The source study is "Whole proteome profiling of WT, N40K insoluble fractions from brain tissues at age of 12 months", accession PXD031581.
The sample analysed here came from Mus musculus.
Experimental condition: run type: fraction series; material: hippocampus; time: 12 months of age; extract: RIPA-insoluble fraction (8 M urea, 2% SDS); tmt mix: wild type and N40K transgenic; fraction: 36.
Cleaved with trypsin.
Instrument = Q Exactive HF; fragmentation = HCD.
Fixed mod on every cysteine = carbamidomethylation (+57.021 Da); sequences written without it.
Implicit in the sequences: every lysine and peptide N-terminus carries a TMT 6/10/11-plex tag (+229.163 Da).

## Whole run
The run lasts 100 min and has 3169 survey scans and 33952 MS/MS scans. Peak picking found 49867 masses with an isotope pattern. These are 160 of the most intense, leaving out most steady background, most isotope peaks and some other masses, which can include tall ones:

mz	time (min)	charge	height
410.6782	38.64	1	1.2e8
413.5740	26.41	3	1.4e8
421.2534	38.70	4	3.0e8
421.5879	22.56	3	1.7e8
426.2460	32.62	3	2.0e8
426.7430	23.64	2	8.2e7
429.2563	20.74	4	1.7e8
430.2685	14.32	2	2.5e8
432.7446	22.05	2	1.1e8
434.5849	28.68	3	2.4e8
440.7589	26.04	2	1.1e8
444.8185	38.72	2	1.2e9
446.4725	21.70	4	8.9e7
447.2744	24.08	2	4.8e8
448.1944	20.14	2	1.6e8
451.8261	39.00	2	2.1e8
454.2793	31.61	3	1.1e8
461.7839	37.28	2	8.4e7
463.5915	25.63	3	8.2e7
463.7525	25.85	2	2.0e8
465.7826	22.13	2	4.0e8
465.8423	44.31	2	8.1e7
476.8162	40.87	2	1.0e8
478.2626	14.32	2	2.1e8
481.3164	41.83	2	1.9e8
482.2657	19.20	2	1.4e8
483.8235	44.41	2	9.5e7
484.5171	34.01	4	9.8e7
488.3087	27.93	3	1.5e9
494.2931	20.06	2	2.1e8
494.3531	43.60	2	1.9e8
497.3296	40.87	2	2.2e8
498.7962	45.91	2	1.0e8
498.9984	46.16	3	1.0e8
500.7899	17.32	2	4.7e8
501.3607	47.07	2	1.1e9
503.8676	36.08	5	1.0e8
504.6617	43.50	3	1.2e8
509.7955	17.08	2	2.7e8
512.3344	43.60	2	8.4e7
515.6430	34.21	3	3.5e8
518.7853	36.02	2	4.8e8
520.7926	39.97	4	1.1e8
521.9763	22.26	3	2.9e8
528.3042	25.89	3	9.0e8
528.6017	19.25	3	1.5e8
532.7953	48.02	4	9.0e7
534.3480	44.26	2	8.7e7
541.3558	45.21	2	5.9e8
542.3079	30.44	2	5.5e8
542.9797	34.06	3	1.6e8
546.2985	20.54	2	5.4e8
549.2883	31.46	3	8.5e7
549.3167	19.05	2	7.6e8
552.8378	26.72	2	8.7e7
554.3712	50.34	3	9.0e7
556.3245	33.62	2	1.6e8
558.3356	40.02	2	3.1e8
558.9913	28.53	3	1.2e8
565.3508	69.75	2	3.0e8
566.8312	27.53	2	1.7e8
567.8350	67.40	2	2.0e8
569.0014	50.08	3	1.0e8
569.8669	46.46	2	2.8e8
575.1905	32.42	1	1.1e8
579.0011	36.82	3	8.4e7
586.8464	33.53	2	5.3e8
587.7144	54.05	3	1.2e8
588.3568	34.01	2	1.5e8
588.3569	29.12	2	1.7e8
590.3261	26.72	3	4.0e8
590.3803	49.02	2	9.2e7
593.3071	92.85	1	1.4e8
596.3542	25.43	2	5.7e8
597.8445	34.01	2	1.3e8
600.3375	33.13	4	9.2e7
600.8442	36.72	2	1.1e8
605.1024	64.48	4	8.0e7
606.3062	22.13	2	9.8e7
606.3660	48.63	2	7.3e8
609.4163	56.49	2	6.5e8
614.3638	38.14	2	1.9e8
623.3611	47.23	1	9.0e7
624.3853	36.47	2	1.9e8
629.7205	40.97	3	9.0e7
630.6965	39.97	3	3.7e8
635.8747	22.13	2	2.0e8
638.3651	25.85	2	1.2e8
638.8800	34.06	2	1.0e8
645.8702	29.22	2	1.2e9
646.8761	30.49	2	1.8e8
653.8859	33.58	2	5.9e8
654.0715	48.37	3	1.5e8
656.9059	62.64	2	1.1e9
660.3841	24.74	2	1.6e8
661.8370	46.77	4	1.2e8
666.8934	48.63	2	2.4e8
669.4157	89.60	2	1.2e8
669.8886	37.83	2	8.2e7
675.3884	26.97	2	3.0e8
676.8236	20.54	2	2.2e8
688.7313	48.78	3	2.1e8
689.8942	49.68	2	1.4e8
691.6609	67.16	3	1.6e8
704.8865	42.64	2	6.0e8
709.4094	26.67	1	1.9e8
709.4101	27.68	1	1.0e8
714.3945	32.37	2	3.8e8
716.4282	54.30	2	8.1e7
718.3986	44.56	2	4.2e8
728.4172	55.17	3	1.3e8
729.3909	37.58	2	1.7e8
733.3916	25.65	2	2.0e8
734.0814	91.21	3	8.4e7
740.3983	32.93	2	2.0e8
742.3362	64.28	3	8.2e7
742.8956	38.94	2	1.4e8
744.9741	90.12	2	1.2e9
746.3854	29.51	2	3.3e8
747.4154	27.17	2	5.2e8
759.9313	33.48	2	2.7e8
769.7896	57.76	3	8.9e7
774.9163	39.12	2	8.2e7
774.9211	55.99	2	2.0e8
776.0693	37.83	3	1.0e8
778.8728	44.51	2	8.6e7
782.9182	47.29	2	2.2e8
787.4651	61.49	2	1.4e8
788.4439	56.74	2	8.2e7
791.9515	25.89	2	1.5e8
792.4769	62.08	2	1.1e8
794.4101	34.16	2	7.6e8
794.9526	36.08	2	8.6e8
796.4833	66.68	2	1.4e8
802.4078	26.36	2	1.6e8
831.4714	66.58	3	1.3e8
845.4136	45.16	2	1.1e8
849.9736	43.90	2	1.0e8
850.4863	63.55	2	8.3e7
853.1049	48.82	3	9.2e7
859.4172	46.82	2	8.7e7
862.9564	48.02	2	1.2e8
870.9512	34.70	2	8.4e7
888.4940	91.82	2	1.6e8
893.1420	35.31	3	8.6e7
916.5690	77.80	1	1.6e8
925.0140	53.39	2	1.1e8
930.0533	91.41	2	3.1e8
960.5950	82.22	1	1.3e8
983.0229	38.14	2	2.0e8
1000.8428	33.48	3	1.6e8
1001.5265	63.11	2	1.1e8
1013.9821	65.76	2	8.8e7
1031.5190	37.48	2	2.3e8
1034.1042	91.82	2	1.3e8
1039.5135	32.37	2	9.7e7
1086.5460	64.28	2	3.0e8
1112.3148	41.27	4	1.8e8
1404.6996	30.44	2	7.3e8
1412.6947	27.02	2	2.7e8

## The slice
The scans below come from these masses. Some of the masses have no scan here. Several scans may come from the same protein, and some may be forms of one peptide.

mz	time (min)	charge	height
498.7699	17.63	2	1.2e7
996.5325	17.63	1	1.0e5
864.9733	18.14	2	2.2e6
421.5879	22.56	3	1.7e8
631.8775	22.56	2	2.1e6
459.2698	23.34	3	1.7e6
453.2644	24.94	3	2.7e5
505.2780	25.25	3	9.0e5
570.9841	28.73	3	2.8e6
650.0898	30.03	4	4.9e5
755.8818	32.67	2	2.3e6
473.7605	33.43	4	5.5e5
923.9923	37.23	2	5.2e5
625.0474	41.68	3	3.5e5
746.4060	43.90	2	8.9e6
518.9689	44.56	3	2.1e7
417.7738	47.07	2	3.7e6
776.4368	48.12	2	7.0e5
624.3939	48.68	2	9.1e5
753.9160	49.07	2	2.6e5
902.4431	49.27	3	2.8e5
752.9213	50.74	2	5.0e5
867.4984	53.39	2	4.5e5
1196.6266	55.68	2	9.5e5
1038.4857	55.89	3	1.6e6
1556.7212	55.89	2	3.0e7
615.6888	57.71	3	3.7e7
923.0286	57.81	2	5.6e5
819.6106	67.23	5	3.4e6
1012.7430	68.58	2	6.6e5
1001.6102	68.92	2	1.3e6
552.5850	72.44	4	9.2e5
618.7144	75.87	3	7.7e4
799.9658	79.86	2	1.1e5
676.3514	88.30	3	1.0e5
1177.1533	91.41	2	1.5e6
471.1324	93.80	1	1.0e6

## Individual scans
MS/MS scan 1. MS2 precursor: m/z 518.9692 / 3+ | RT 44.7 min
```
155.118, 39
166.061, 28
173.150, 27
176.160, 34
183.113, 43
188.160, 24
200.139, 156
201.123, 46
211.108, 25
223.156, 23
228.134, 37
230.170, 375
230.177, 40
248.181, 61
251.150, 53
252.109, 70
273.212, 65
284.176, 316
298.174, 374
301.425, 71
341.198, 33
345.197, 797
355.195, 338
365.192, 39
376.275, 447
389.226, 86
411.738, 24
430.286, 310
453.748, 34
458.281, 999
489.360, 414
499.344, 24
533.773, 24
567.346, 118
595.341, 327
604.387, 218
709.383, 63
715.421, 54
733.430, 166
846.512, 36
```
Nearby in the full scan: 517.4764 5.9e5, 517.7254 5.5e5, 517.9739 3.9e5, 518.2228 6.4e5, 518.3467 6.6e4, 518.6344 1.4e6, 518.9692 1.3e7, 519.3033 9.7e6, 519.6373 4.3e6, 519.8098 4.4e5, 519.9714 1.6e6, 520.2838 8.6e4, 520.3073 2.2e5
Peak annotations:
200.139	int. NL-CO
223.156	int. IH-CO
228.134	int. NL
230.170	tag ion
251.150	int. IH
252.109	int. HN
298.174	b3++
345.197	b1
355.195	b4++
365.192	int. IHN
376.275	y1
411.738	b5++
430.286	a2
458.281	b2
489.360	y2
533.773	b7++
567.346	a3
595.341	b3
604.387	y3
709.383	b4
715.421	y4-H2O
733.430	y4
846.512	y5
Best hit: DIHNLEDIK (prob. 99%)
From: Laminin subunit gamma-1 (Lamc1, P02468)

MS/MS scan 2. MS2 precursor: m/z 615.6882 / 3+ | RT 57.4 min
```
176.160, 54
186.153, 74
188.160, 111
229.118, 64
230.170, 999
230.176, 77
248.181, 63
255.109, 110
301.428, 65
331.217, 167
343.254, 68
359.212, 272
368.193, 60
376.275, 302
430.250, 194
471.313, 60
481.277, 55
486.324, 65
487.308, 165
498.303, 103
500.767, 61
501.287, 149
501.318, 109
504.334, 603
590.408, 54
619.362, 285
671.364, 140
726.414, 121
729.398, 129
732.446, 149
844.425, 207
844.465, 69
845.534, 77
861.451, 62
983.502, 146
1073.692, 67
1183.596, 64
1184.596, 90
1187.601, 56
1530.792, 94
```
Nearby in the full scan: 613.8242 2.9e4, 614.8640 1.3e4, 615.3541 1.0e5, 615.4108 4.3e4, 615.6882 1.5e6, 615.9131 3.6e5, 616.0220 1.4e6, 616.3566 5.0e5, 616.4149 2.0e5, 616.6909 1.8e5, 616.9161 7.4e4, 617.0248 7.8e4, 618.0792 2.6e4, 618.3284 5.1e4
Peak annotations:
229.118	int. DL
230.170	tag ion
331.217	a1
359.212	b1
376.275	y1
430.250	b2
486.324	y2-H2O
487.308	y2-NH3
498.303	int. LDRL
500.767	b7++
501.287	b3
501.318	y6++
504.334	y2
619.362	y3
671.364	b10++
729.398	b5
732.446	y4
844.425	b6
845.534	y5
983.502	b7-NH3
Best hit: EAADLDRLIDQK (prob. 99%)
From: Laminin subunit gamma-1 (Lamc1, P02468)

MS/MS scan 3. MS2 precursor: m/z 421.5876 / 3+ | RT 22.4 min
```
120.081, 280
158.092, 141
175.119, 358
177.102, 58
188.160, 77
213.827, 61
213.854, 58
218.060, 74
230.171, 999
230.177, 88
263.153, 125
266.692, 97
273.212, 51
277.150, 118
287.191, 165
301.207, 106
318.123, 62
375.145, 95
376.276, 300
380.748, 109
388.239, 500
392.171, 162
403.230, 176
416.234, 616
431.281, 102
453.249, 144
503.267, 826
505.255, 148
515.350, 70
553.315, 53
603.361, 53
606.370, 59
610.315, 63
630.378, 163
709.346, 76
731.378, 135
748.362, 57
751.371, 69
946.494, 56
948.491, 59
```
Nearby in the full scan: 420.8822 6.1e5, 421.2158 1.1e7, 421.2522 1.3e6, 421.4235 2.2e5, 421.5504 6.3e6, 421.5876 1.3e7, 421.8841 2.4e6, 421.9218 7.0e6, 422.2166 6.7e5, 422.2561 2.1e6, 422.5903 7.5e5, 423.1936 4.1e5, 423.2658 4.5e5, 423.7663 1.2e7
Peak annotations:
230.171	tag ion
266.692	y2++
273.212	a1
301.207	b1
376.276	y1
380.748	y4++
388.239	b2
503.267	b3
515.350	y2-NH3
630.378	y3-NH3
731.378	b5
Best hit: ASDLDRK (prob. 95%)
From: Laminin subunit gamma-1 (Lamc1, P02468)
Looks chimeric with: GEHGFIGCR (3+), giving y1 175.119, y3 392.171, b2 416.234, y4 505.255, b4 610.315, y6 709.346

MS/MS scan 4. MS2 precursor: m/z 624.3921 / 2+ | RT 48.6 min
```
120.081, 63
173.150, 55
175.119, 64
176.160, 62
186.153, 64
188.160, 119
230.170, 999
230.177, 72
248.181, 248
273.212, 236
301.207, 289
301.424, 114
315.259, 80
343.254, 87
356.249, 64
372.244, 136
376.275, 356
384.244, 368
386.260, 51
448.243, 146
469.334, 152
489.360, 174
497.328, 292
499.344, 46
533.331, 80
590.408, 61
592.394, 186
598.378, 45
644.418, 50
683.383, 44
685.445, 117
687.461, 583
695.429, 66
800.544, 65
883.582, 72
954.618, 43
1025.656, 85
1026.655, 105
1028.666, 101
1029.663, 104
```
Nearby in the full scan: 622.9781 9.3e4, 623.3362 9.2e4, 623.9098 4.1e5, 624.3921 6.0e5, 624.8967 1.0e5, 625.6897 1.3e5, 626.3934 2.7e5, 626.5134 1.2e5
Peak annotations:
230.170	tag ion
273.212	a1
301.207	b1
376.275	y1
384.244	b2-CH4SO
448.243	b2
489.360	y2
497.328	b3-CH4SO
533.331	a3
590.408	y3
592.394	parent-CH4SO++
687.461	y4
695.429	b5-CH4SO
800.544	y5
883.582	y6-CH4SO
Best hit: AM[Oxidation]LPTLK (prob. 99%)
From: Protein diaphanous homolog 2 (Diaph2, O70566)

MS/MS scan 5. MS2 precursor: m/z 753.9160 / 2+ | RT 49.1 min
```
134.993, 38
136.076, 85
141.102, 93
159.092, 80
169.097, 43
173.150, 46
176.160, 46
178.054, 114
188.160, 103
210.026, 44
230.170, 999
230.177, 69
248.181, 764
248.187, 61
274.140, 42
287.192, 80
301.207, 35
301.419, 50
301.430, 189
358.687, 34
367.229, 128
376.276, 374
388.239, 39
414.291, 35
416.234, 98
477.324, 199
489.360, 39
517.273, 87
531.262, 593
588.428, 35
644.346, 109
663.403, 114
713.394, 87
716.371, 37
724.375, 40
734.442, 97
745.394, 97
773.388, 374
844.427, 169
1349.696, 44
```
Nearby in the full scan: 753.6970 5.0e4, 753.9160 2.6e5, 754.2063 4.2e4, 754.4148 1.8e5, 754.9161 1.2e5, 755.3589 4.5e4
Peak annotations:
159.092	imm(W)
230.170	tag ion
287.192	b1
376.276	y1
388.239	a2
416.234	b2
477.324	y2
531.262	b3
644.346	b4
663.403	y3
734.442	y4
745.394	parent-NH3++
773.388	b5
844.427	b6
Best hit: GEDLEAWTK (prob. 99%)
From: Protocadherin Fat 3 (Fat3, Q8BNA6)

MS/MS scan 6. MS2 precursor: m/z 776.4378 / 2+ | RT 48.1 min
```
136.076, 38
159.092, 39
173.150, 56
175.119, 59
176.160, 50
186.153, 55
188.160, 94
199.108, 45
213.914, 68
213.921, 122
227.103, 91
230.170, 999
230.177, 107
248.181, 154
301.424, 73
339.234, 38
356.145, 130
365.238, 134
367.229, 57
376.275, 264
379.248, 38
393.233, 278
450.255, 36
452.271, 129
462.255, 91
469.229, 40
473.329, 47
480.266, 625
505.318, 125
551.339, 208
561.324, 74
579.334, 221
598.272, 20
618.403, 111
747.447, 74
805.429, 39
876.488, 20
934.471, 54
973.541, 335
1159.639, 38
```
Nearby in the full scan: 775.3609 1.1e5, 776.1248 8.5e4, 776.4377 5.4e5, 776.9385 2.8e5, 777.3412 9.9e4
Peak annotations:
136.076	imm(Y)
199.108	int. PE-CO
227.103	int. PE
230.170	tag ion
356.145	int. PEE
365.238	a1
376.275	y1
393.233	b1
452.271	a2
462.255	b2-H2O
469.229	int. PEEL
480.266	b2
505.318	y2
551.339	a3
561.324	b3-H2O
579.334	b3
598.272	int. PEELE
618.403	y3
747.447	y4
805.429	b5
876.488	y5
934.471	b6
973.541	y6
1159.639	y8
Best hit: YSVPEELEK (prob. 99%)
From: Protocadherin gamma A12 (Pcdhga12, Q91XY7)

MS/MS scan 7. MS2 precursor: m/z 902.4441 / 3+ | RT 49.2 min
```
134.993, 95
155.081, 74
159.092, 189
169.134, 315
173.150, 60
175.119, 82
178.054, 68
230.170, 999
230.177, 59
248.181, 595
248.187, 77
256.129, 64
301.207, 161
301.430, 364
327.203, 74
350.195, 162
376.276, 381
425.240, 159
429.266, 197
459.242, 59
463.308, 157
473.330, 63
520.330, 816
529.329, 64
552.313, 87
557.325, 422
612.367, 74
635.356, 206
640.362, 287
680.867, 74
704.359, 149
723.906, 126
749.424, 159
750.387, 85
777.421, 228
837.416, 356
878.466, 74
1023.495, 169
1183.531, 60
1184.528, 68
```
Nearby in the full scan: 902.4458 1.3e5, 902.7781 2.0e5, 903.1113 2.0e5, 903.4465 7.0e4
Peak annotations:
155.081	int. GP
159.092	imm(W)
230.170	tag ion
256.129	int. TGP
301.207	b1
376.276	y1
425.240	int. PVLD
429.266	b2
463.308	y2
520.330	y3
529.329	a3
557.325	b3
635.356	y4
640.362	b4-CH4SO
704.359	b4
750.387	y5
777.421	b5-CH4SO
837.416	y6
878.466	b6-CH4SO
1023.495	y7
1183.531	y8
1184.528	y8 13C
Best hit: AQQM[Oxidation]HTGPVLDVCWSDDGSK (prob. 99%)
From: mRNA export factor (Rae1, Q8C570)

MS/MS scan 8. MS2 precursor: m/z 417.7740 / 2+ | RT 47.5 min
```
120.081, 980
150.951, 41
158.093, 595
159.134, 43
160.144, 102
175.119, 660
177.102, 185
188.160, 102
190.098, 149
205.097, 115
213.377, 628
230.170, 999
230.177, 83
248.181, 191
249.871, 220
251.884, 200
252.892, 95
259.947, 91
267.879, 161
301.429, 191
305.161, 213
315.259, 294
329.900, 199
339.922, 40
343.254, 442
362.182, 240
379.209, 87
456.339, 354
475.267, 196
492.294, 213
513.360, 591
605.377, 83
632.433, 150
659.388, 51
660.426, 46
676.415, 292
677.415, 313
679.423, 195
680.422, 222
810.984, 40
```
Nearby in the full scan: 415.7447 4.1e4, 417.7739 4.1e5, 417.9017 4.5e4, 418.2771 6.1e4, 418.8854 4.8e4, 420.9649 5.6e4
Peak annotations: -
Best hit: not identified

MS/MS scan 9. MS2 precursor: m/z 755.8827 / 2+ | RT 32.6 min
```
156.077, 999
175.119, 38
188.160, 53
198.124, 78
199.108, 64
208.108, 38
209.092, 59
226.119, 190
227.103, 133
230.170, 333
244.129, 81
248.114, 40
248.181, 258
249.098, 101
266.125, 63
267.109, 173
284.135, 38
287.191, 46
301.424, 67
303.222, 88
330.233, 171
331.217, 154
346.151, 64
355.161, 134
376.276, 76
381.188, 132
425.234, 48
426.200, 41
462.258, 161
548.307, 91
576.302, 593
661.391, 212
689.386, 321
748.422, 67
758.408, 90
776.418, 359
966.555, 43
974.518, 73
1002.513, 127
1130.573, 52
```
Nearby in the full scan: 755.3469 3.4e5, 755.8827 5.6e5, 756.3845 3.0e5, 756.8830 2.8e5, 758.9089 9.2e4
Peak annotations:
156.077	y1
198.124	int. QP-CO
199.108	int. PE-CO
209.092	int. PE-H2O
226.119	int. QP
227.103	int. PE
230.170	tag ion
266.125	y2-H2O
267.109	y2-NH3
284.135	y2
303.222	a1
331.217	b1
355.161	int. PEQ
381.188	y3
462.258	b2
548.307	a3
576.302	b3
661.391	a4
689.386	b4
748.422	a5
758.408	b5-H2O
776.418	b5
974.518	a7
1002.513	b7
1130.573	b8
Best hit: TMNISPEQPQH (prob. 99%)
From: SEC23-interacting protein (Sec23ip, Q6NZC7)

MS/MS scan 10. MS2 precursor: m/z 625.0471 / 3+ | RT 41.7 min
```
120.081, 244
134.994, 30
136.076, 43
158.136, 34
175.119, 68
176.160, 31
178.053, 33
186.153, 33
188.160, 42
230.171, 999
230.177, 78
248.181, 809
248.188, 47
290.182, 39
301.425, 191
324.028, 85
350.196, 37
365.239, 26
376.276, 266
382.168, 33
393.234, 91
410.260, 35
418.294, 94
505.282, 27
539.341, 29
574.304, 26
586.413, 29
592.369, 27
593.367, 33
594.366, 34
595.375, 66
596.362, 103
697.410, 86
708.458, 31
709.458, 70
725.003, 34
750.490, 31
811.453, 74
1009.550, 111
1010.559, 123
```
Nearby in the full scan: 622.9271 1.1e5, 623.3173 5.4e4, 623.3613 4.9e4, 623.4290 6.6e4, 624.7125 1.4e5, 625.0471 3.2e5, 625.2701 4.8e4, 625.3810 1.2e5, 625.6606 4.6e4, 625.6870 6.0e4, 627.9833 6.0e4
Peak annotations:
136.076	imm(Y)
230.171	tag ion
365.239	a1
376.276	y1
393.234	b1
505.282	y7++
539.341	y2
596.362	y3
697.410	y4
750.490	b2
811.453	y5
1009.550	y7
1010.559	y7 13C
Best hit: YKLPTNTGYK at M+1 (prob. 99%)
From: Ciliary microtubule associated protein 1B (Cimap1b, Q5M8M2)

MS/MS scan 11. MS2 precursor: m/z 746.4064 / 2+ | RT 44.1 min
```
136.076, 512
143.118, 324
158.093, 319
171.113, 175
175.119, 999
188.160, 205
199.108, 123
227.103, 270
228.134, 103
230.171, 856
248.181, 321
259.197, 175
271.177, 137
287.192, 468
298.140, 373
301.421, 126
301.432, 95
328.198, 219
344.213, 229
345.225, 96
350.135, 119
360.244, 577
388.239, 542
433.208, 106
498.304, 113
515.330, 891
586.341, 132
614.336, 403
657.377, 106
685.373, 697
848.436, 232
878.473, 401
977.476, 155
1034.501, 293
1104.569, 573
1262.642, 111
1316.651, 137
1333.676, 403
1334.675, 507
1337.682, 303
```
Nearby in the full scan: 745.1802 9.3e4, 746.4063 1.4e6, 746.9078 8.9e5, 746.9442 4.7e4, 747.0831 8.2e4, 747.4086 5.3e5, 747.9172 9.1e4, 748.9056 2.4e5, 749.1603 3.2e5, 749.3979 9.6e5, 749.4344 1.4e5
Peak annotations:
136.076	imm(Y)
143.118	int. GL-CO
158.093	y1-NH3
171.113	int. GL
175.119	y1
199.108	int. TP
227.103	int. PE
228.134	int. GLG
230.171	tag ion
259.197	a1
271.177	y2-NH3
287.192	b1
298.140	int. PEA
328.198	y3-NH3
345.225	y3
350.135	int. YEG
360.244	a2
388.239	b2
498.304	y5-NH3
515.330	y5
586.341	a4
614.336	b4
657.377	a5
685.373	b5
848.436	b6
878.473	y8
977.476	b7
1034.501	b8
1104.569	y10
Best hit: GTPEAYEGLGIR (prob. 99%)
From: Dual specificity protein phosphatase 26 (Dusp26, Q9D700)

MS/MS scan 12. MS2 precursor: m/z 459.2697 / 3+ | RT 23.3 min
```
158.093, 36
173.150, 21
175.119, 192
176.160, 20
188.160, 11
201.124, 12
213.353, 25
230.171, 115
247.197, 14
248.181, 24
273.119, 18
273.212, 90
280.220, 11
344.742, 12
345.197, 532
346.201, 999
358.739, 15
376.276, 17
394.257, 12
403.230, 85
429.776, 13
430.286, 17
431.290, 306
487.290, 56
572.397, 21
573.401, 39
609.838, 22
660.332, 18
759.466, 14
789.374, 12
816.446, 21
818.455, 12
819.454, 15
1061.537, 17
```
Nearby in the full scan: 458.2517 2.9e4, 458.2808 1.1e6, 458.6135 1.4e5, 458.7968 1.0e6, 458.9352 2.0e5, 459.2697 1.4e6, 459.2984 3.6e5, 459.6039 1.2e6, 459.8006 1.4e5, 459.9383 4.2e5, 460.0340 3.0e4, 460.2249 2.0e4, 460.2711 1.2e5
Peak annotations:
158.093	y1-NH3
175.119	y1
230.171	tag ion
273.119	y2-NH3
358.739	b2++
394.257	b3++
403.230	y3
429.776	b4++
487.290	b5++
660.332	y6
789.374	y7
Best hit: KEAADLDR (prob. 99%)
From: Laminin subunit gamma-1 (Lamc1, P02468)

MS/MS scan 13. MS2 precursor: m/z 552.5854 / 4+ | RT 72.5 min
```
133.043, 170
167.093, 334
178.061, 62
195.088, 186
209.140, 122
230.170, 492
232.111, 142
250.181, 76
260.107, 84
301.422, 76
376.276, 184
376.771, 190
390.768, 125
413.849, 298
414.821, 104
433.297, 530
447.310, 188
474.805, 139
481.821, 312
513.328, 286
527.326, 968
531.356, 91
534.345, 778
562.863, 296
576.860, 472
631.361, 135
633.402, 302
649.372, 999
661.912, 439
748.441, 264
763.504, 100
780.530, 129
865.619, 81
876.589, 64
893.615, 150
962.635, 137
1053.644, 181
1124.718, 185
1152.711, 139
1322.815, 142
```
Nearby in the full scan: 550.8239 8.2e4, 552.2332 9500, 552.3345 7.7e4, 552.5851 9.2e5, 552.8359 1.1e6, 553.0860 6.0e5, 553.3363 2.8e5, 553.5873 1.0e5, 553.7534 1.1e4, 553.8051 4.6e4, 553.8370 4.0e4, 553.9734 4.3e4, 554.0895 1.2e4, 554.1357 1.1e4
Peak annotations:
133.043	imm(C(cam))
167.093	int. GH-CO
195.088	int. GH
230.170	tag ion
232.111	int. CV-CO
250.181	b2++
260.107	int. CV
376.276	y1
390.768	b5++
433.297	y2
447.310	b6++
527.326	b7++
534.345	y3
576.860	b8++
631.361	y4-H2O
633.402	b9++
649.372	y4
661.912	b10++
748.441	y5
763.504	b5-NH3
780.530	b5
865.619	a6
876.589	b6-NH3
893.615	b6
1053.644	b7
1124.718	a8
1152.711	b8
1322.815	b10
Best hit: LRAPIICVLGHVDTGK (prob. 99%)
From: Eukaryotic translation initiation factor 5B (Eif5b, Q05D44)

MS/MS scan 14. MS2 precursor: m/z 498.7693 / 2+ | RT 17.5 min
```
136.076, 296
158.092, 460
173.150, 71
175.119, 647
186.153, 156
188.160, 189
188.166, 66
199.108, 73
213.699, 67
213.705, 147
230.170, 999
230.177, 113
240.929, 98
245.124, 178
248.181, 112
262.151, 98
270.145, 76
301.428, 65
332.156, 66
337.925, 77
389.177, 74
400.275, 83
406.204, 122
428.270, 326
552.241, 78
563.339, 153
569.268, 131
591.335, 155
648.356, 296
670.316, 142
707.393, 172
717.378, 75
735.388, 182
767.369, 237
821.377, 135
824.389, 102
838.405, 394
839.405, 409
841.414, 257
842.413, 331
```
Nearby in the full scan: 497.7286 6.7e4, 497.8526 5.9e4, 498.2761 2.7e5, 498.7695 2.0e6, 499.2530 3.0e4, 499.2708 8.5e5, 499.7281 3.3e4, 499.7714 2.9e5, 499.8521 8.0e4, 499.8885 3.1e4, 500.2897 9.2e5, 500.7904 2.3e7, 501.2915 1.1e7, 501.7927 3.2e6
Peak annotations:
136.076	imm(Y)
158.092	y1-NH3
175.119	y1
230.170	tag ion
245.124	y2-NH3
262.151	y2
332.156	y3-NH3
389.177	y4-NH3
400.275	a2
406.204	y4
428.270	b2
552.241	y5-NH3
563.339	a3
569.268	y5
591.335	b3
648.356	b4
670.316	y6
707.393	a5
717.378	b5-H2O
735.388	b5
Best hit: PTYGSSR (prob. 99%)
From: Transformer-2 protein homolog beta (Tra2b, P62996)

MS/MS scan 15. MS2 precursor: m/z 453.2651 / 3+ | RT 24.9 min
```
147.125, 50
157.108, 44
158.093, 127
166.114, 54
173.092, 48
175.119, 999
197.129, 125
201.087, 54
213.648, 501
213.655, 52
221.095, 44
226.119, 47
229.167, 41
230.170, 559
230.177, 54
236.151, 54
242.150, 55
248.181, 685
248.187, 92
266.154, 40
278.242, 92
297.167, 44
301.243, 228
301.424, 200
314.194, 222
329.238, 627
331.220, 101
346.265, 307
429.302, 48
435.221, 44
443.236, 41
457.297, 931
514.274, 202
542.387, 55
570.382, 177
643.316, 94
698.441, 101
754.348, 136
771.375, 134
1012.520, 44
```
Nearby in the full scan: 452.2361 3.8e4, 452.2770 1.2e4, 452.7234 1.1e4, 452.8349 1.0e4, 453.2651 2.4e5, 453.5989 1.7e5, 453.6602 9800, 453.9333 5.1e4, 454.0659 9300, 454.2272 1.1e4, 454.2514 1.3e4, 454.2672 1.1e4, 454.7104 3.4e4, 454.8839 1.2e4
Peak annotations:
157.108	y1-H2O
158.093	y1-NH3
166.114	y2++
173.092	int. EA-CO
175.119	y1
201.087	int. EA
230.170	tag ion
242.150	int. QL
266.154	y4++
301.243	a1
314.194	y2-NH3
329.238	b1
331.220	y2
429.302	a2
443.236	y3-NH3
457.297	b2
514.274	y4-NH3
542.387	a3
570.382	b3
643.316	y5-NH3
698.441	b4
771.375	y6-NH3
1012.520	y8-NH3
Best hit: VQLQEAERR (prob. 99%)
From: Kinectin (Ktn1, Q61595)

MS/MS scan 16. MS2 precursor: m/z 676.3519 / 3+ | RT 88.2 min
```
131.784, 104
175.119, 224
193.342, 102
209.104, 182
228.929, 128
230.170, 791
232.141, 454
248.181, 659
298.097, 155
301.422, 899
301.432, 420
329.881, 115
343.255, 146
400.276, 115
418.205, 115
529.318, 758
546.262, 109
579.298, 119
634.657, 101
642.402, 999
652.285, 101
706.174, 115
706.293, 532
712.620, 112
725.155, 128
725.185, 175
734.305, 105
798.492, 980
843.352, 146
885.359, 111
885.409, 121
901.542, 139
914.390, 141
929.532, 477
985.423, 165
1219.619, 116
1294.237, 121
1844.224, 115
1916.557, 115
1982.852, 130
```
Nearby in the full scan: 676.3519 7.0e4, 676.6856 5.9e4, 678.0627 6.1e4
Peak annotations:
175.119	y1
209.104	int. AH
230.170	tag ion
232.141	y2
298.097	int. HC
343.255	b1
400.276	b2
418.205	y4
529.318	b3
546.262	y5
642.402	b4
706.293	y6
798.492	b6
843.352	y7
901.542	a7
914.390	y8
929.532	b7
985.423	y9
Best hit: IGELVGMLAAHCQGEGR (prob. 99%)
From: Unconventional myosin-Ig (Myo1g, Q5SUA5)

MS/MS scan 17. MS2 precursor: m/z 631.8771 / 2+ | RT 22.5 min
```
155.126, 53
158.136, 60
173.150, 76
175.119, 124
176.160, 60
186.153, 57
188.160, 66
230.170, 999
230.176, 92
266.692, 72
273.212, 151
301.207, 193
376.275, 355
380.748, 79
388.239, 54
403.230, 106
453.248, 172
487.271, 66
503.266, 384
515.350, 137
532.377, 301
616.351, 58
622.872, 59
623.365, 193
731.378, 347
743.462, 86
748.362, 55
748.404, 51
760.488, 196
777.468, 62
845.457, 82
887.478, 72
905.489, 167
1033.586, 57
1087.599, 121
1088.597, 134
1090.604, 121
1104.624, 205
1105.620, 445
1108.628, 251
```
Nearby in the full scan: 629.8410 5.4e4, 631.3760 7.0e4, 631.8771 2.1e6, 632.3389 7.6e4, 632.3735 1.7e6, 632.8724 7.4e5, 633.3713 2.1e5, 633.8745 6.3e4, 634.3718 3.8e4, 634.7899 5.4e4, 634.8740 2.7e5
Same neutral mass as scan 3, in a different charge state and at about the same time. The peaks in common include that scan's b1, b2, b3, b5, y1 and y4++.
Peak annotations:
230.170	tag ion
273.212	a1
301.207	b1
376.275	y1
380.748	y4++
388.239	b2
503.266	b3
515.350	y2-NH3
532.377	y2
616.351	b4
622.872	parent-H2O++
623.365	parent-NH3++
731.378	b5
743.462	y4-NH3
760.488	y4
887.478	b6
Best hit: ASDLDRK (prob. 99%)
From: Laminin subunit gamma-1 (Lamc1, P02468)

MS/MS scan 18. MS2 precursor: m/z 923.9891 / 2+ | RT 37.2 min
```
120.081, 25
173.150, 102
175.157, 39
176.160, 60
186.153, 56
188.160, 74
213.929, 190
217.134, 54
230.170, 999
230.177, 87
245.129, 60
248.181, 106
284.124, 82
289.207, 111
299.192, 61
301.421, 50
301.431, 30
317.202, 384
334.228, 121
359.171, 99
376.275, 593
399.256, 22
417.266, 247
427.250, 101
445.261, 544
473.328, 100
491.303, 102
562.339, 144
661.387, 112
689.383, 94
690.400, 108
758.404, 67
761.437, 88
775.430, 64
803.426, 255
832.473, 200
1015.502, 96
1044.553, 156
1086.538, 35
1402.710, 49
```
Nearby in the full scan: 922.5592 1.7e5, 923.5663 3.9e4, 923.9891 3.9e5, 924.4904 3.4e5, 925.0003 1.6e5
Peak annotations:
120.081	imm(F)
217.134	int. PF-CO
230.170	tag ion
245.129	int. PF
284.124	int. PDA
289.207	a1
317.202	b1
359.171	int. PFN
376.275	y1
417.266	a2
427.250	b2-H2O
445.261	b2
491.303	y2
562.339	y3
661.387	a4
689.383	b4
690.400	y4
761.437	y5
775.430	a5
803.426	b5
832.473	y6
1015.502	b7
1044.553	y8
1086.538	b8
1402.710	y11
Best hit: SQPFNPDAAQAN[Deamidated]K (prob. 99%)
From: Rap guanine nucleotide exchange factor 4 (Rapgef4, Q9EQZ6)

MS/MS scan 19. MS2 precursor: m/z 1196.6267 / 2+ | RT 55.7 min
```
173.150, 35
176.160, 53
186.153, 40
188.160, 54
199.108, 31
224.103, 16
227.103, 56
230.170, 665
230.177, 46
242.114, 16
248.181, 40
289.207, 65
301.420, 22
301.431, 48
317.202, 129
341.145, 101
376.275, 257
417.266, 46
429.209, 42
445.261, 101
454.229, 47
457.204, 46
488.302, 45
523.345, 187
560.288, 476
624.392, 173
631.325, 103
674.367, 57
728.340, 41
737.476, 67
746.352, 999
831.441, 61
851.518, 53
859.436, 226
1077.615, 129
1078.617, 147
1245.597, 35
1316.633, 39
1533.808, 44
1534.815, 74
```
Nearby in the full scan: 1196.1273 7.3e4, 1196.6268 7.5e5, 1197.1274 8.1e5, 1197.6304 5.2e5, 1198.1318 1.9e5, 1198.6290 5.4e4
Peak annotations:
199.108	int. PE-CO
224.103	int. PGS-H2O
227.103	int. PE
230.170	tag ion
242.114	int. PGS
289.207	a1
317.202	b1
341.145	int. PEN
376.275	y1
417.266	a2
445.261	b2
454.229	int. PENL
457.204	int. PGSSGA
523.345	y2
560.288	b3
624.392	y3
631.325	b4
728.340	b5-H2O
737.476	y4
746.352	b5
831.441	a6
851.518	y5
859.436	b6
1077.615	y7
1078.617	y7 13C
1533.808	y13
1534.815	y13 13C
Best hit: SQDADLPGSSGAPENLTFK (prob. 99%)
From: Afadin (Afdn, Q9QZQ1)

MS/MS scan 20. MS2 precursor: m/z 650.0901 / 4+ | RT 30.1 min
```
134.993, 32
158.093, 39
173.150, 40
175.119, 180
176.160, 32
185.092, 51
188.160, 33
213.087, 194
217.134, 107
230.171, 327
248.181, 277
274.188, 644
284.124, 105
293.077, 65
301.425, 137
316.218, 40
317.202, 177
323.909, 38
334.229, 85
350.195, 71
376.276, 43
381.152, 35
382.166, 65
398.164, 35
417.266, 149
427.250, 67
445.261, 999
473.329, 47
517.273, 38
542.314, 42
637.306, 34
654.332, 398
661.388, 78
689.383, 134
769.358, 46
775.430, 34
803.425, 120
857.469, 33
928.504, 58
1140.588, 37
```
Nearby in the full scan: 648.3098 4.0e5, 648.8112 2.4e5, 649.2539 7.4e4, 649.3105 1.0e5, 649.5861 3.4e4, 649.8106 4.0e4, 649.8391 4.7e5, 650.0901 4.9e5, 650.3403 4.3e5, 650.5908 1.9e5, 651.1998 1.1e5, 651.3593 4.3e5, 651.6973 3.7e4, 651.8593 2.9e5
Peak annotations:
158.093	y1-NH3
175.119	y1
185.092	int. PD-CO
213.087	int. PD
230.171	tag ion
274.188	y2
284.124	int. PDA
317.202	b1
381.152	int. N[Deamidated]HQ
417.266	a2
427.250	b2-H2O
445.261	b2
517.273	y4
542.314	b3
637.306	y5-NH3
654.332	y5
661.388	a4
689.383	b4
769.358	y6
775.430	a5
803.425	b5
Best hit: SQPFNPDAAQANKN[Deamidated]HQDVR at M+1 (prob. 90%)
From: Rap guanine nucleotide exchange factor 4 (Rapgef4, Q9EQZ6)

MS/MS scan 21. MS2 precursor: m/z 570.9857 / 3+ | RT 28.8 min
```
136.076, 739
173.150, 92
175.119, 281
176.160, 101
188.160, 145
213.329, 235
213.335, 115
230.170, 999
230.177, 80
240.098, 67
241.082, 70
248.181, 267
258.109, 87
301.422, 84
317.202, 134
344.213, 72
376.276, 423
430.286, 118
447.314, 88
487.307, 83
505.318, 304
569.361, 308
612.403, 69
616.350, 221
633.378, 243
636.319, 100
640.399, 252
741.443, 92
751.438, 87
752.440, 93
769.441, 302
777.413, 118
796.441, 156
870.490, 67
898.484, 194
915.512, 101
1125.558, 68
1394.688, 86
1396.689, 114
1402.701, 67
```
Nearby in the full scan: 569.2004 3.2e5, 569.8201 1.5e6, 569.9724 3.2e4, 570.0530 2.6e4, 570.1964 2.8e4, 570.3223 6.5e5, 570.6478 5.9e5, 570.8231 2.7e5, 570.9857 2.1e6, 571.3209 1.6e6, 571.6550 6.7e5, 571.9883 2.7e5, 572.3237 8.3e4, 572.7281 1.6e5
Peak annotations:
136.076	imm(Y)
230.170	tag ion
240.098	int. QE-H2O
258.109	int. QE
317.202	b1
376.276	y1
430.286	b2
487.307	y2-H2O
505.318	y2
569.361	b3-NH3
616.350	y3-NH3
633.378	y3
640.399	b4-NH3
769.441	b5-NH3
796.441	y4
898.484	b6-NH3
915.512	b6
1125.558	y7
Best hit: SLRAEEYQEK (prob. 99%)
From: N-terminal kinase-like protein (Scyl1, Q9EQC5)

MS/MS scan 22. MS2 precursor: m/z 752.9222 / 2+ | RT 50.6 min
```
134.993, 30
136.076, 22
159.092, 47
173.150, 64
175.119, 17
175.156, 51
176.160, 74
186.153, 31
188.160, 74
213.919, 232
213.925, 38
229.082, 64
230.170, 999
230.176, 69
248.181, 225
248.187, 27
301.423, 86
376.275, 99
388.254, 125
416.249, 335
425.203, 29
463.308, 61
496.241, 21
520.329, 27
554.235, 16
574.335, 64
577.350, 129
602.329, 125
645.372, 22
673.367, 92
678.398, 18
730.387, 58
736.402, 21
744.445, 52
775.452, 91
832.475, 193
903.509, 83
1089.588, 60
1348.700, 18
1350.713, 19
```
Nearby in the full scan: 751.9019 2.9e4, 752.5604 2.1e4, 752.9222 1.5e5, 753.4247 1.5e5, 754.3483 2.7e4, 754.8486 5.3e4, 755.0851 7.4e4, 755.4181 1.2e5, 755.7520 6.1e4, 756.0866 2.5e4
Peak annotations:
159.092	imm(W)
230.170	tag ion
376.275	y1
388.254	a1
416.249	b1
463.308	y2
520.329	y3
574.335	a2
577.350	y4
602.329	b2
645.372	a3
673.367	b3
678.398	y5
730.387	b4
775.452	y6
832.475	y7
903.509	y8
1089.588	y9
Best hit: WWAGPTGGSK (prob. 99%)
From: Kelch domain-containing protein 7A (Klhdc7a, A2APT9)

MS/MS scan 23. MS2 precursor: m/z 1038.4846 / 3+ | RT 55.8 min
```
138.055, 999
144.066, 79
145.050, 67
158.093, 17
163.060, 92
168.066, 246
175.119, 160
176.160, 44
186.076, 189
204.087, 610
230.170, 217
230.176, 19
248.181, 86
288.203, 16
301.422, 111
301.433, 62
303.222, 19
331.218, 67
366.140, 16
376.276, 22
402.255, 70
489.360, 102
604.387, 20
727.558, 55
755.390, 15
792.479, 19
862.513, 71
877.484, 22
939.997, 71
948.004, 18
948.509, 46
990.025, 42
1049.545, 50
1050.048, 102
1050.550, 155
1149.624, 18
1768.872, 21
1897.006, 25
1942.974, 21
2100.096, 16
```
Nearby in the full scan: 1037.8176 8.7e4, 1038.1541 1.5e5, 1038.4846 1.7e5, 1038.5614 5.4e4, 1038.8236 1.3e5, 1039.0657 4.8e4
Peak annotations:
138.055	oxonium HexNAc fragment
144.066	oxonium HexNAc fragment
158.093	y1-NH3
168.066	oxonium HexNAc-2H2O
175.119	y1
186.076	oxonium HexNAc-H2O
204.087	oxonium HexNAc
230.170	tag ion
288.203	y2
303.222	a1
331.218	b1
366.140	oxonium HexHexNAc
402.255	b2
862.513	y7
948.004	Y0++
948.509	Y0++ 13C
1049.545	Y1++
1050.048	Y1++ 13C
1050.550	Y1++ 13C2
1149.624	y10
Best hit: TAN[Glycan:HexNAc2Hex5]ETSAEAYNLLLR at M+2 (prob. 90%)
From: Laminin subunit gamma-1 (Lamc1, P02468)

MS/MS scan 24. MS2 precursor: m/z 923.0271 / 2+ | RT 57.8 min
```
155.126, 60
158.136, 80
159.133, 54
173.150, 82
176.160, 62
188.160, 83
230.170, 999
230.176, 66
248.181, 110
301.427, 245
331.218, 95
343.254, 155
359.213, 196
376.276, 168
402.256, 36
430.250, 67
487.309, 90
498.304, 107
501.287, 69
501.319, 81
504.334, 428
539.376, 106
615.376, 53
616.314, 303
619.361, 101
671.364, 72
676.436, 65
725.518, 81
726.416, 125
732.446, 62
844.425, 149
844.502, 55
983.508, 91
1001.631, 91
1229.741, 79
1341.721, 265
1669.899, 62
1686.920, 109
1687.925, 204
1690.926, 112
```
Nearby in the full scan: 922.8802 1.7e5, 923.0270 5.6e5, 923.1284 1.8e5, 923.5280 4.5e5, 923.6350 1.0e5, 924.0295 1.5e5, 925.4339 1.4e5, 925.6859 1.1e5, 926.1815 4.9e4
The same neutral mass as scan 2, at another charge and at about the same time. Recurring here: scan 2's b3, b6, b10++, y1, y2, y3, y4 and y6++.
Peak annotations:
230.170	tag ion
331.218	a1
359.213	b1
376.276	y1
402.256	a2
430.250	b2
487.309	y2-NH3
498.304	int. LDRL
501.287	b3
501.319	y6++
504.334	y2
615.376	y8++
616.314	b4
619.361	y3
671.364	b10++
732.446	y4
844.425	b6
983.508	b7-NH3
1001.631	y6
1229.741	y8
1341.721	b10
Best hit: EAADLDRLIDQK (prob. 99%)
From: Laminin subunit gamma-1 (Lamc1, P02468)

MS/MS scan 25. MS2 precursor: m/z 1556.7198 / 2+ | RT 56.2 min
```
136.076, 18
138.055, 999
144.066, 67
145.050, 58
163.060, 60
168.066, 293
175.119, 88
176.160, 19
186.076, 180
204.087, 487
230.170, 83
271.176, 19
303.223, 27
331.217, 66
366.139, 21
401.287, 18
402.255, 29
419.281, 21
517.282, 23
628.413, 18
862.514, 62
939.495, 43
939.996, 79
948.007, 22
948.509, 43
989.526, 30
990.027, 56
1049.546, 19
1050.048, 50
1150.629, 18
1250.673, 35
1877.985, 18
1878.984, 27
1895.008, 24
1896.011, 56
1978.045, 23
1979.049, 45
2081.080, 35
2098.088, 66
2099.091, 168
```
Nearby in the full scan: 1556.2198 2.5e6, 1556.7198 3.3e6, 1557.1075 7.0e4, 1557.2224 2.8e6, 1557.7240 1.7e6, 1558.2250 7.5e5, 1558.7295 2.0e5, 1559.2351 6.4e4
Peak annotations:
136.076	imm(Y)
138.055	oxonium HexNAc fragment
144.066	oxonium HexNAc fragment
168.066	oxonium HexNAc-2H2O
175.119	y1
186.076	oxonium HexNAc-H2O
204.087	oxonium HexNAc
230.170	tag ion
271.176	y2-NH3
303.223	a1
331.217	b1
366.139	oxonium HexHexNAc
401.287	y3
402.255	b2
628.413	y5
862.514	y7
948.007	Y0++
948.509	Y0++ 13C
1049.546	Y1++
1050.048	Y1++ 13C
1250.673	y11
1895.008	Y0
1896.011	Y0 13C
2098.088	Y1
2099.091	Y1 13C
Best hit: TAN[Glycan:HexNAc2Hex5]ETSAEAYNLLLR at M+1 (prob. 90%)
From: Laminin subunit gamma-1 (Lamc1, P02468)

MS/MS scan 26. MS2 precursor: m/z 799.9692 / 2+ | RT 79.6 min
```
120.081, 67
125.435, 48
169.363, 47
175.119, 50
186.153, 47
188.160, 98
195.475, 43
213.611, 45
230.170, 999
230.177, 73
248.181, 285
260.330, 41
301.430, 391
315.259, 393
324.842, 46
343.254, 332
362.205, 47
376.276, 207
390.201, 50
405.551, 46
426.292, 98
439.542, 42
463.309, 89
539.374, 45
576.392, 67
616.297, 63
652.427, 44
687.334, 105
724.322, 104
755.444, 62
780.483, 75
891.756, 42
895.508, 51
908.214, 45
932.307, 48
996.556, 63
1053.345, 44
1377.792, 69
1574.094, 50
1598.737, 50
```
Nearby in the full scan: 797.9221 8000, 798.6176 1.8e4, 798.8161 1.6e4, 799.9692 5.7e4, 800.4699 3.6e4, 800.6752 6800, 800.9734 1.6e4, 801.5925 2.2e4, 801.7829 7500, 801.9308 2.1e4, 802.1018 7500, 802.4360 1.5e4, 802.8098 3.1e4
Peak annotations:
120.081	imm(F)
230.170	tag ion
315.259	a1
343.254	b1
376.276	y1
426.292	b2-CH4SO
463.309	y2
539.374	b3-CH4SO
576.392	y3
780.483	y5
895.508	y6
996.556	y7
Best hit: IM[Oxidation]ITDFGLSK (prob. 99%)
From: Calcium/calmodulin-dependent protein kinase type 1G (Camk1g, Q91VB2)

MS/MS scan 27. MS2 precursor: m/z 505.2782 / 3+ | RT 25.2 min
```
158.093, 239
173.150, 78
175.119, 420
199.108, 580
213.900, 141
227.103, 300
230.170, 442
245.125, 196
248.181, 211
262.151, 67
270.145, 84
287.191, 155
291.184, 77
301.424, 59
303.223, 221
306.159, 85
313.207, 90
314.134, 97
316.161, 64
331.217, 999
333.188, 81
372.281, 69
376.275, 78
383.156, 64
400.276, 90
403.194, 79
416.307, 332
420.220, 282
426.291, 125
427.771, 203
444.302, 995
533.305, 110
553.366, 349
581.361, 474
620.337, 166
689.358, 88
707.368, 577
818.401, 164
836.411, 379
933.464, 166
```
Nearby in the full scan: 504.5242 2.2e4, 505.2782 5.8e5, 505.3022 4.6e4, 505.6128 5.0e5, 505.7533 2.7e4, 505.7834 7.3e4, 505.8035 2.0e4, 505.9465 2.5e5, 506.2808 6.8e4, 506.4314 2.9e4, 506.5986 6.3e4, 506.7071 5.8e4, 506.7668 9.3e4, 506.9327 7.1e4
Peak annotations:
158.093	y1-NH3
175.119	y1
199.108	int. PE-CO
227.103	int. PE
230.170	tag ion
245.125	y2-NH3
262.151	y2
291.184	b3++
303.223	a1
314.134	int. PES
316.161	y3-NH3
331.217	b1
333.188	y3
403.194	y4-NH3
416.307	a2
420.220	y4
426.291	b2-H2O
444.302	b2
533.305	y5
553.366	a3
581.361	b3
620.337	y6
689.358	y7-H2O
707.368	y7
818.401	y8-H2O
836.411	y8
933.464	y9
Best hit: TIHPESSISASR (prob. 99%)
From: Centrosomal protein POC5 (Poc5, Q9DBS8)

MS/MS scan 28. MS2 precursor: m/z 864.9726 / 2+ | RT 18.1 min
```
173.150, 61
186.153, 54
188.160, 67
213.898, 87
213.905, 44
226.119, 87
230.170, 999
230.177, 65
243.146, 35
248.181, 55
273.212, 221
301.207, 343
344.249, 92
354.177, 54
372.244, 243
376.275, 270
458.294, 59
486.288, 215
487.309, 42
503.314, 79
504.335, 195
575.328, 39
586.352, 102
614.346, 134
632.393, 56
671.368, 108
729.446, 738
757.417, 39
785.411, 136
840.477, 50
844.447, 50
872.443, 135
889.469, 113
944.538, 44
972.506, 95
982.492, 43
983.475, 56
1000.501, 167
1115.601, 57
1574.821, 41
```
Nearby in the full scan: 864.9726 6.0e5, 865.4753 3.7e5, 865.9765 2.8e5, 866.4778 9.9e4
Peak annotations:
226.119	int. QP
230.170	tag ion
273.212	a1
301.207	b1
344.249	a2
354.177	int. QPQ
372.244	b2
376.275	y1
458.294	a3
486.288	b3
487.309	y2-NH3
504.335	y2
586.352	a4
614.346	b4
632.393	y3
671.368	b5
729.446	y4
757.417	a6
785.411	b6
840.477	y5-NH3
844.447	a7
872.443	b7
944.538	y6
972.506	a8
982.492	b8-H2O
983.475	b8-NH3
1000.501	b8
1115.601	y8
Best hit: AANQGNSQPQQK (prob. 99%)
From: Rap guanine nucleotide exchange factor 4 (Rapgef4, Q9EQZ6)

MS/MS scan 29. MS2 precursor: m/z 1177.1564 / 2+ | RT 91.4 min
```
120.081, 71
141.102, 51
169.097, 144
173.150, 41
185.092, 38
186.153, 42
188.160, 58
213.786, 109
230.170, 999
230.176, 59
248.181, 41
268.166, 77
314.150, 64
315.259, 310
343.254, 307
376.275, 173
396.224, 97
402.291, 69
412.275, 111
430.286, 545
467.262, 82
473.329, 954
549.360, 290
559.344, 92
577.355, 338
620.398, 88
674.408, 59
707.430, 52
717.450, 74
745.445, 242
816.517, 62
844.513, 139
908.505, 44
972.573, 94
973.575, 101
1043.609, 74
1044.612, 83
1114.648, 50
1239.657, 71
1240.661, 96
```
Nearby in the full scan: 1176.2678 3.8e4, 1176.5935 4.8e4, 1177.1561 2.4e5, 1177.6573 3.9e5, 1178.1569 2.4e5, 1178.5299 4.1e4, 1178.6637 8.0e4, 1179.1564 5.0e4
Peak annotations:
120.081	imm(F)
141.102	int. PA-CO
169.097	int. PA
185.092	int. PS
230.170	tag ion
268.166	int. PAV
315.259	a1
343.254	b1
376.275	y1
396.224	int. PAVQ
402.291	a2
412.275	b2-H2O
430.286	b2
467.262	int. PAVQA
473.329	y2
549.360	a3
559.344	b3-H2O
577.355	b3
620.398	y3
674.408	b4
707.430	y4
717.450	a5
745.445	b5
816.517	a6
844.513	b6
908.505	y6
972.573	b7
973.575	b7 13C
1043.609	b8
1044.612	b8 13C
1114.648	b9
1239.657	y9
1240.661	y9 13C
Best hit: ISFPAVQAAPSFSNSFPK (prob. 99%)
From: Tryptophan--tRNA ligase, cytoplasmic (Wars1, P32921)

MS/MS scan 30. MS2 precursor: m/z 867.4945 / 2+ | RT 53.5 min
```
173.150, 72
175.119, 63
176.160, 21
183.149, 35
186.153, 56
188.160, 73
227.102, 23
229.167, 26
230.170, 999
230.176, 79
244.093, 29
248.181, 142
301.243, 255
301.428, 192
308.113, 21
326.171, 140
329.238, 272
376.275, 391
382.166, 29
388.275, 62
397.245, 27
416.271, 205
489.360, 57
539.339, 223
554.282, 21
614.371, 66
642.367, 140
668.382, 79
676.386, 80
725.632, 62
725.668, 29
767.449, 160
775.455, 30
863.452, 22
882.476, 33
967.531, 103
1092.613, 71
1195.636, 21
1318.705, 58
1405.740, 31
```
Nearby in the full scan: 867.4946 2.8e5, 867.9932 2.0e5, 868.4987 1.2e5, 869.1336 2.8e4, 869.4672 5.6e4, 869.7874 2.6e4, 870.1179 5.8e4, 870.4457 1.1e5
Peak annotations:
227.102	int. PE
230.170	tag ion
301.243	a1
326.171	int. PLD
329.238	b1
376.275	y1
388.275	a2
416.271	b2
539.339	y2
554.282	int. PLDVE
614.371	a4
642.367	b4
668.382	y3
767.449	y4
882.476	y5
967.531	b7
1092.613	y7
1195.636	b9
1318.705	y9
1405.740	y10
Best hit: VSPEPLDVEYK (prob. 99%)
From: Protocadherin Fat 3 (Fat3, Q8BNA6)

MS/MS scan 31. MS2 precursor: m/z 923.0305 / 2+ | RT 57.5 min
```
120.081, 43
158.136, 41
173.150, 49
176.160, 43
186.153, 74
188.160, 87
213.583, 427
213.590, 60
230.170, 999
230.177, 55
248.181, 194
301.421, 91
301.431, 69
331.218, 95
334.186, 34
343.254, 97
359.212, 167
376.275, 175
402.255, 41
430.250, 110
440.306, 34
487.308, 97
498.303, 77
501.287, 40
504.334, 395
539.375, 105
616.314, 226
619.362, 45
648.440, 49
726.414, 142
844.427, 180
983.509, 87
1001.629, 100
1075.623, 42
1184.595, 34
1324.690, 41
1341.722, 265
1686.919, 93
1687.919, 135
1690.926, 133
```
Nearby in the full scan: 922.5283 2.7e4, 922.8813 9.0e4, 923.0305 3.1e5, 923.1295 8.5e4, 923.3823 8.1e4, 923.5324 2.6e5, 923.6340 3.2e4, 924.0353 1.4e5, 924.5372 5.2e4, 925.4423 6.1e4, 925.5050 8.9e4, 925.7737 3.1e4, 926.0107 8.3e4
The same neutral mass as scan 2, at another charge and at about the same time. Recurring here: scan 2's b1, b2, b3, b6, y1, y2 and y3.
Peak annotations:
230.170	tag ion
331.218	a1
359.212	b1
376.275	y1
402.255	a2
430.250	b2
487.308	y2-NH3
498.303	int. LDRL
501.287	b3
504.334	y2
616.314	b4
619.362	y3
844.427	b6
983.509	b7-NH3
1001.629	y6
1324.690	b10-NH3
1341.722	b10
Best hit: EAADLDRLIDQK (prob. 99%)
From: Laminin subunit gamma-1 (Lamc1, P02468)

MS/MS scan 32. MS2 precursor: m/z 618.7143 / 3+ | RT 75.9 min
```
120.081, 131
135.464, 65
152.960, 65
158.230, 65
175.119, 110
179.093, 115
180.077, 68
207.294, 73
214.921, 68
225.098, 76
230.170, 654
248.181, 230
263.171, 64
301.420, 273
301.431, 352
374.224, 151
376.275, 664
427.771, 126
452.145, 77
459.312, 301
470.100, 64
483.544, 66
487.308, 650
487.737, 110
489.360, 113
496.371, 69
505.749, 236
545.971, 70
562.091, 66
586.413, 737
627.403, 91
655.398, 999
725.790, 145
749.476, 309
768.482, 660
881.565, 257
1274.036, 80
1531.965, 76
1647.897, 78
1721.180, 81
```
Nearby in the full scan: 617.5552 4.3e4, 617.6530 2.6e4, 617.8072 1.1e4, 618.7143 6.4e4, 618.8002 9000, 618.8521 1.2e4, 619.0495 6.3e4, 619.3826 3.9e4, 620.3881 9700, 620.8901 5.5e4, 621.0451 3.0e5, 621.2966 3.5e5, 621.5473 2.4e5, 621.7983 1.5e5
Peak annotations:
225.098	int. HS
230.170	tag ion
374.224	b2
376.275	y1
459.312	a3
487.308	b3
489.360	y2
586.413	y3
627.403	a5
655.398	b5
749.476	y4
768.482	b6
881.565	b7
Best hit: SGLPALLHSYPLK (prob. 99%)
From: Transmembrane protein 200B (Tmem200b, D3Z0P8)

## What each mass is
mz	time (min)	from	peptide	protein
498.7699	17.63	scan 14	PTYGSSR	Tra2b
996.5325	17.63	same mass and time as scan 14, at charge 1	PTYGSSR	Tra2b
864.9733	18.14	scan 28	AANQGNSQPQQK	Rapgef4
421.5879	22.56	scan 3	ASDLDRK	Lamc1
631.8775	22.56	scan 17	ASDLDRK	Lamc1
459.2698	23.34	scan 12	KEAADLDR	Lamc1
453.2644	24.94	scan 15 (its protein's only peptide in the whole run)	VQLQEAERR	Ktn1 (rests on one peptide)
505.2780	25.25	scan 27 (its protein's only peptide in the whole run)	TIHPESSISASR	Poc5 (rests on one peptide)
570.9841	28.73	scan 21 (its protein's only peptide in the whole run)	SLRAEEYQEK	Scyl1 (rests on one peptide)
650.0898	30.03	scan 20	SQPFNPDAAQANKN[Deamidated]HQDVR at M+1	Rapgef4
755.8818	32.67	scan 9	TMNISPEQPQH	Sec23ip
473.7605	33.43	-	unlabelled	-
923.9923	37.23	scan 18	SQPFNPDAAQAN[Deamidated]K	Rapgef4
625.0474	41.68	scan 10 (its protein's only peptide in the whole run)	YKLPTNTGYK at M+1	Cimap1b (rests on one peptide)
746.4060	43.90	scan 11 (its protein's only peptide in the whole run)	GTPEAYEGLGIR	Dusp26 (rests on one peptide)
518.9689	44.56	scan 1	DIHNLEDIK	Lamc1
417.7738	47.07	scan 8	unlabelled	-
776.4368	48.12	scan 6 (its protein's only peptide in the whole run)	YSVPEELEK	Pcdhga12 (rests on one peptide)
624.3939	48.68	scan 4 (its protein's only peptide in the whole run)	AM[Oxidation]LPTLK	Diaph2 (rests on one peptide)
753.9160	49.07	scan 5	GEDLEAWTK	Fat3
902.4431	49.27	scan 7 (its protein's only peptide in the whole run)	AQQM[Oxidation]HTGPVLDVCWSDDGSK	Rae1 (rests on one peptide)
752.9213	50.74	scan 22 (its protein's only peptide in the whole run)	WWAGPTGGSK	Klhdc7a (rests on one peptide)
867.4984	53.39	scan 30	VSPEPLDVEYK	Fat3
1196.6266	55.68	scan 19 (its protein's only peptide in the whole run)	SQDADLPGSSGAPENLTFK	Afdn (rests on one peptide)
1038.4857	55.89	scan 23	TAN[Glycan:HexNAc2Hex5]ETSAEAYNLLLR at M+2	Lamc1
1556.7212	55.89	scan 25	TAN[Glycan:HexNAc2Hex5]ETSAEAYNLLLR at M+1	Lamc1
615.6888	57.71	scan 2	EAADLDRLIDQK	Lamc1
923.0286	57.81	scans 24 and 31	EAADLDRLIDQK	Lamc1
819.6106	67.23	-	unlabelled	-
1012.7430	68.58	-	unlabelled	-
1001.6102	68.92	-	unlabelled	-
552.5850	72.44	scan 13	LRAPIICVLGHVDTGK	Eif5b
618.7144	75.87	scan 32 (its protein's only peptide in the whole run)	SGLPALLHSYPLK	Tmem200b (rests on one peptide)
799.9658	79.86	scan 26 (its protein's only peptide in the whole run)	IM[Oxidation]ITDFGLSK	Camk1g (rests on one peptide)
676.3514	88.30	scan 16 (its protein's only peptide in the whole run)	IGELVGMLAAHCQGEGR	Myo1g (rests on one peptide)
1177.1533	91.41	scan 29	ISFPAVQAAPSFSNSFPK	Wars1
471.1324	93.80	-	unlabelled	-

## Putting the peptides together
- Scans 1, 2, 3, 12, 17, 23, 24, 25 and 31: 5 peptides of Laminin subunit gamma-1 (Lamc1, P02468). These scans cover residues 1201-1215, 1289-1301, 1549-1555 and 1583-1591 of its 1607 residues.
- Scans 5 and 30: 2 peptides of Protocadherin Fat 3 (Fat3, Q8BNA6). These scans cover residues 134-142 and 399-409 of its 4555 residues.
- Scans 18, 20 and 28: 3 peptides of Rap guanine nucleotide exchange factor 4 (Rapgef4, Q9EQZ6). These scans cover residues 486-497 and 966-984 of its 1011 residues.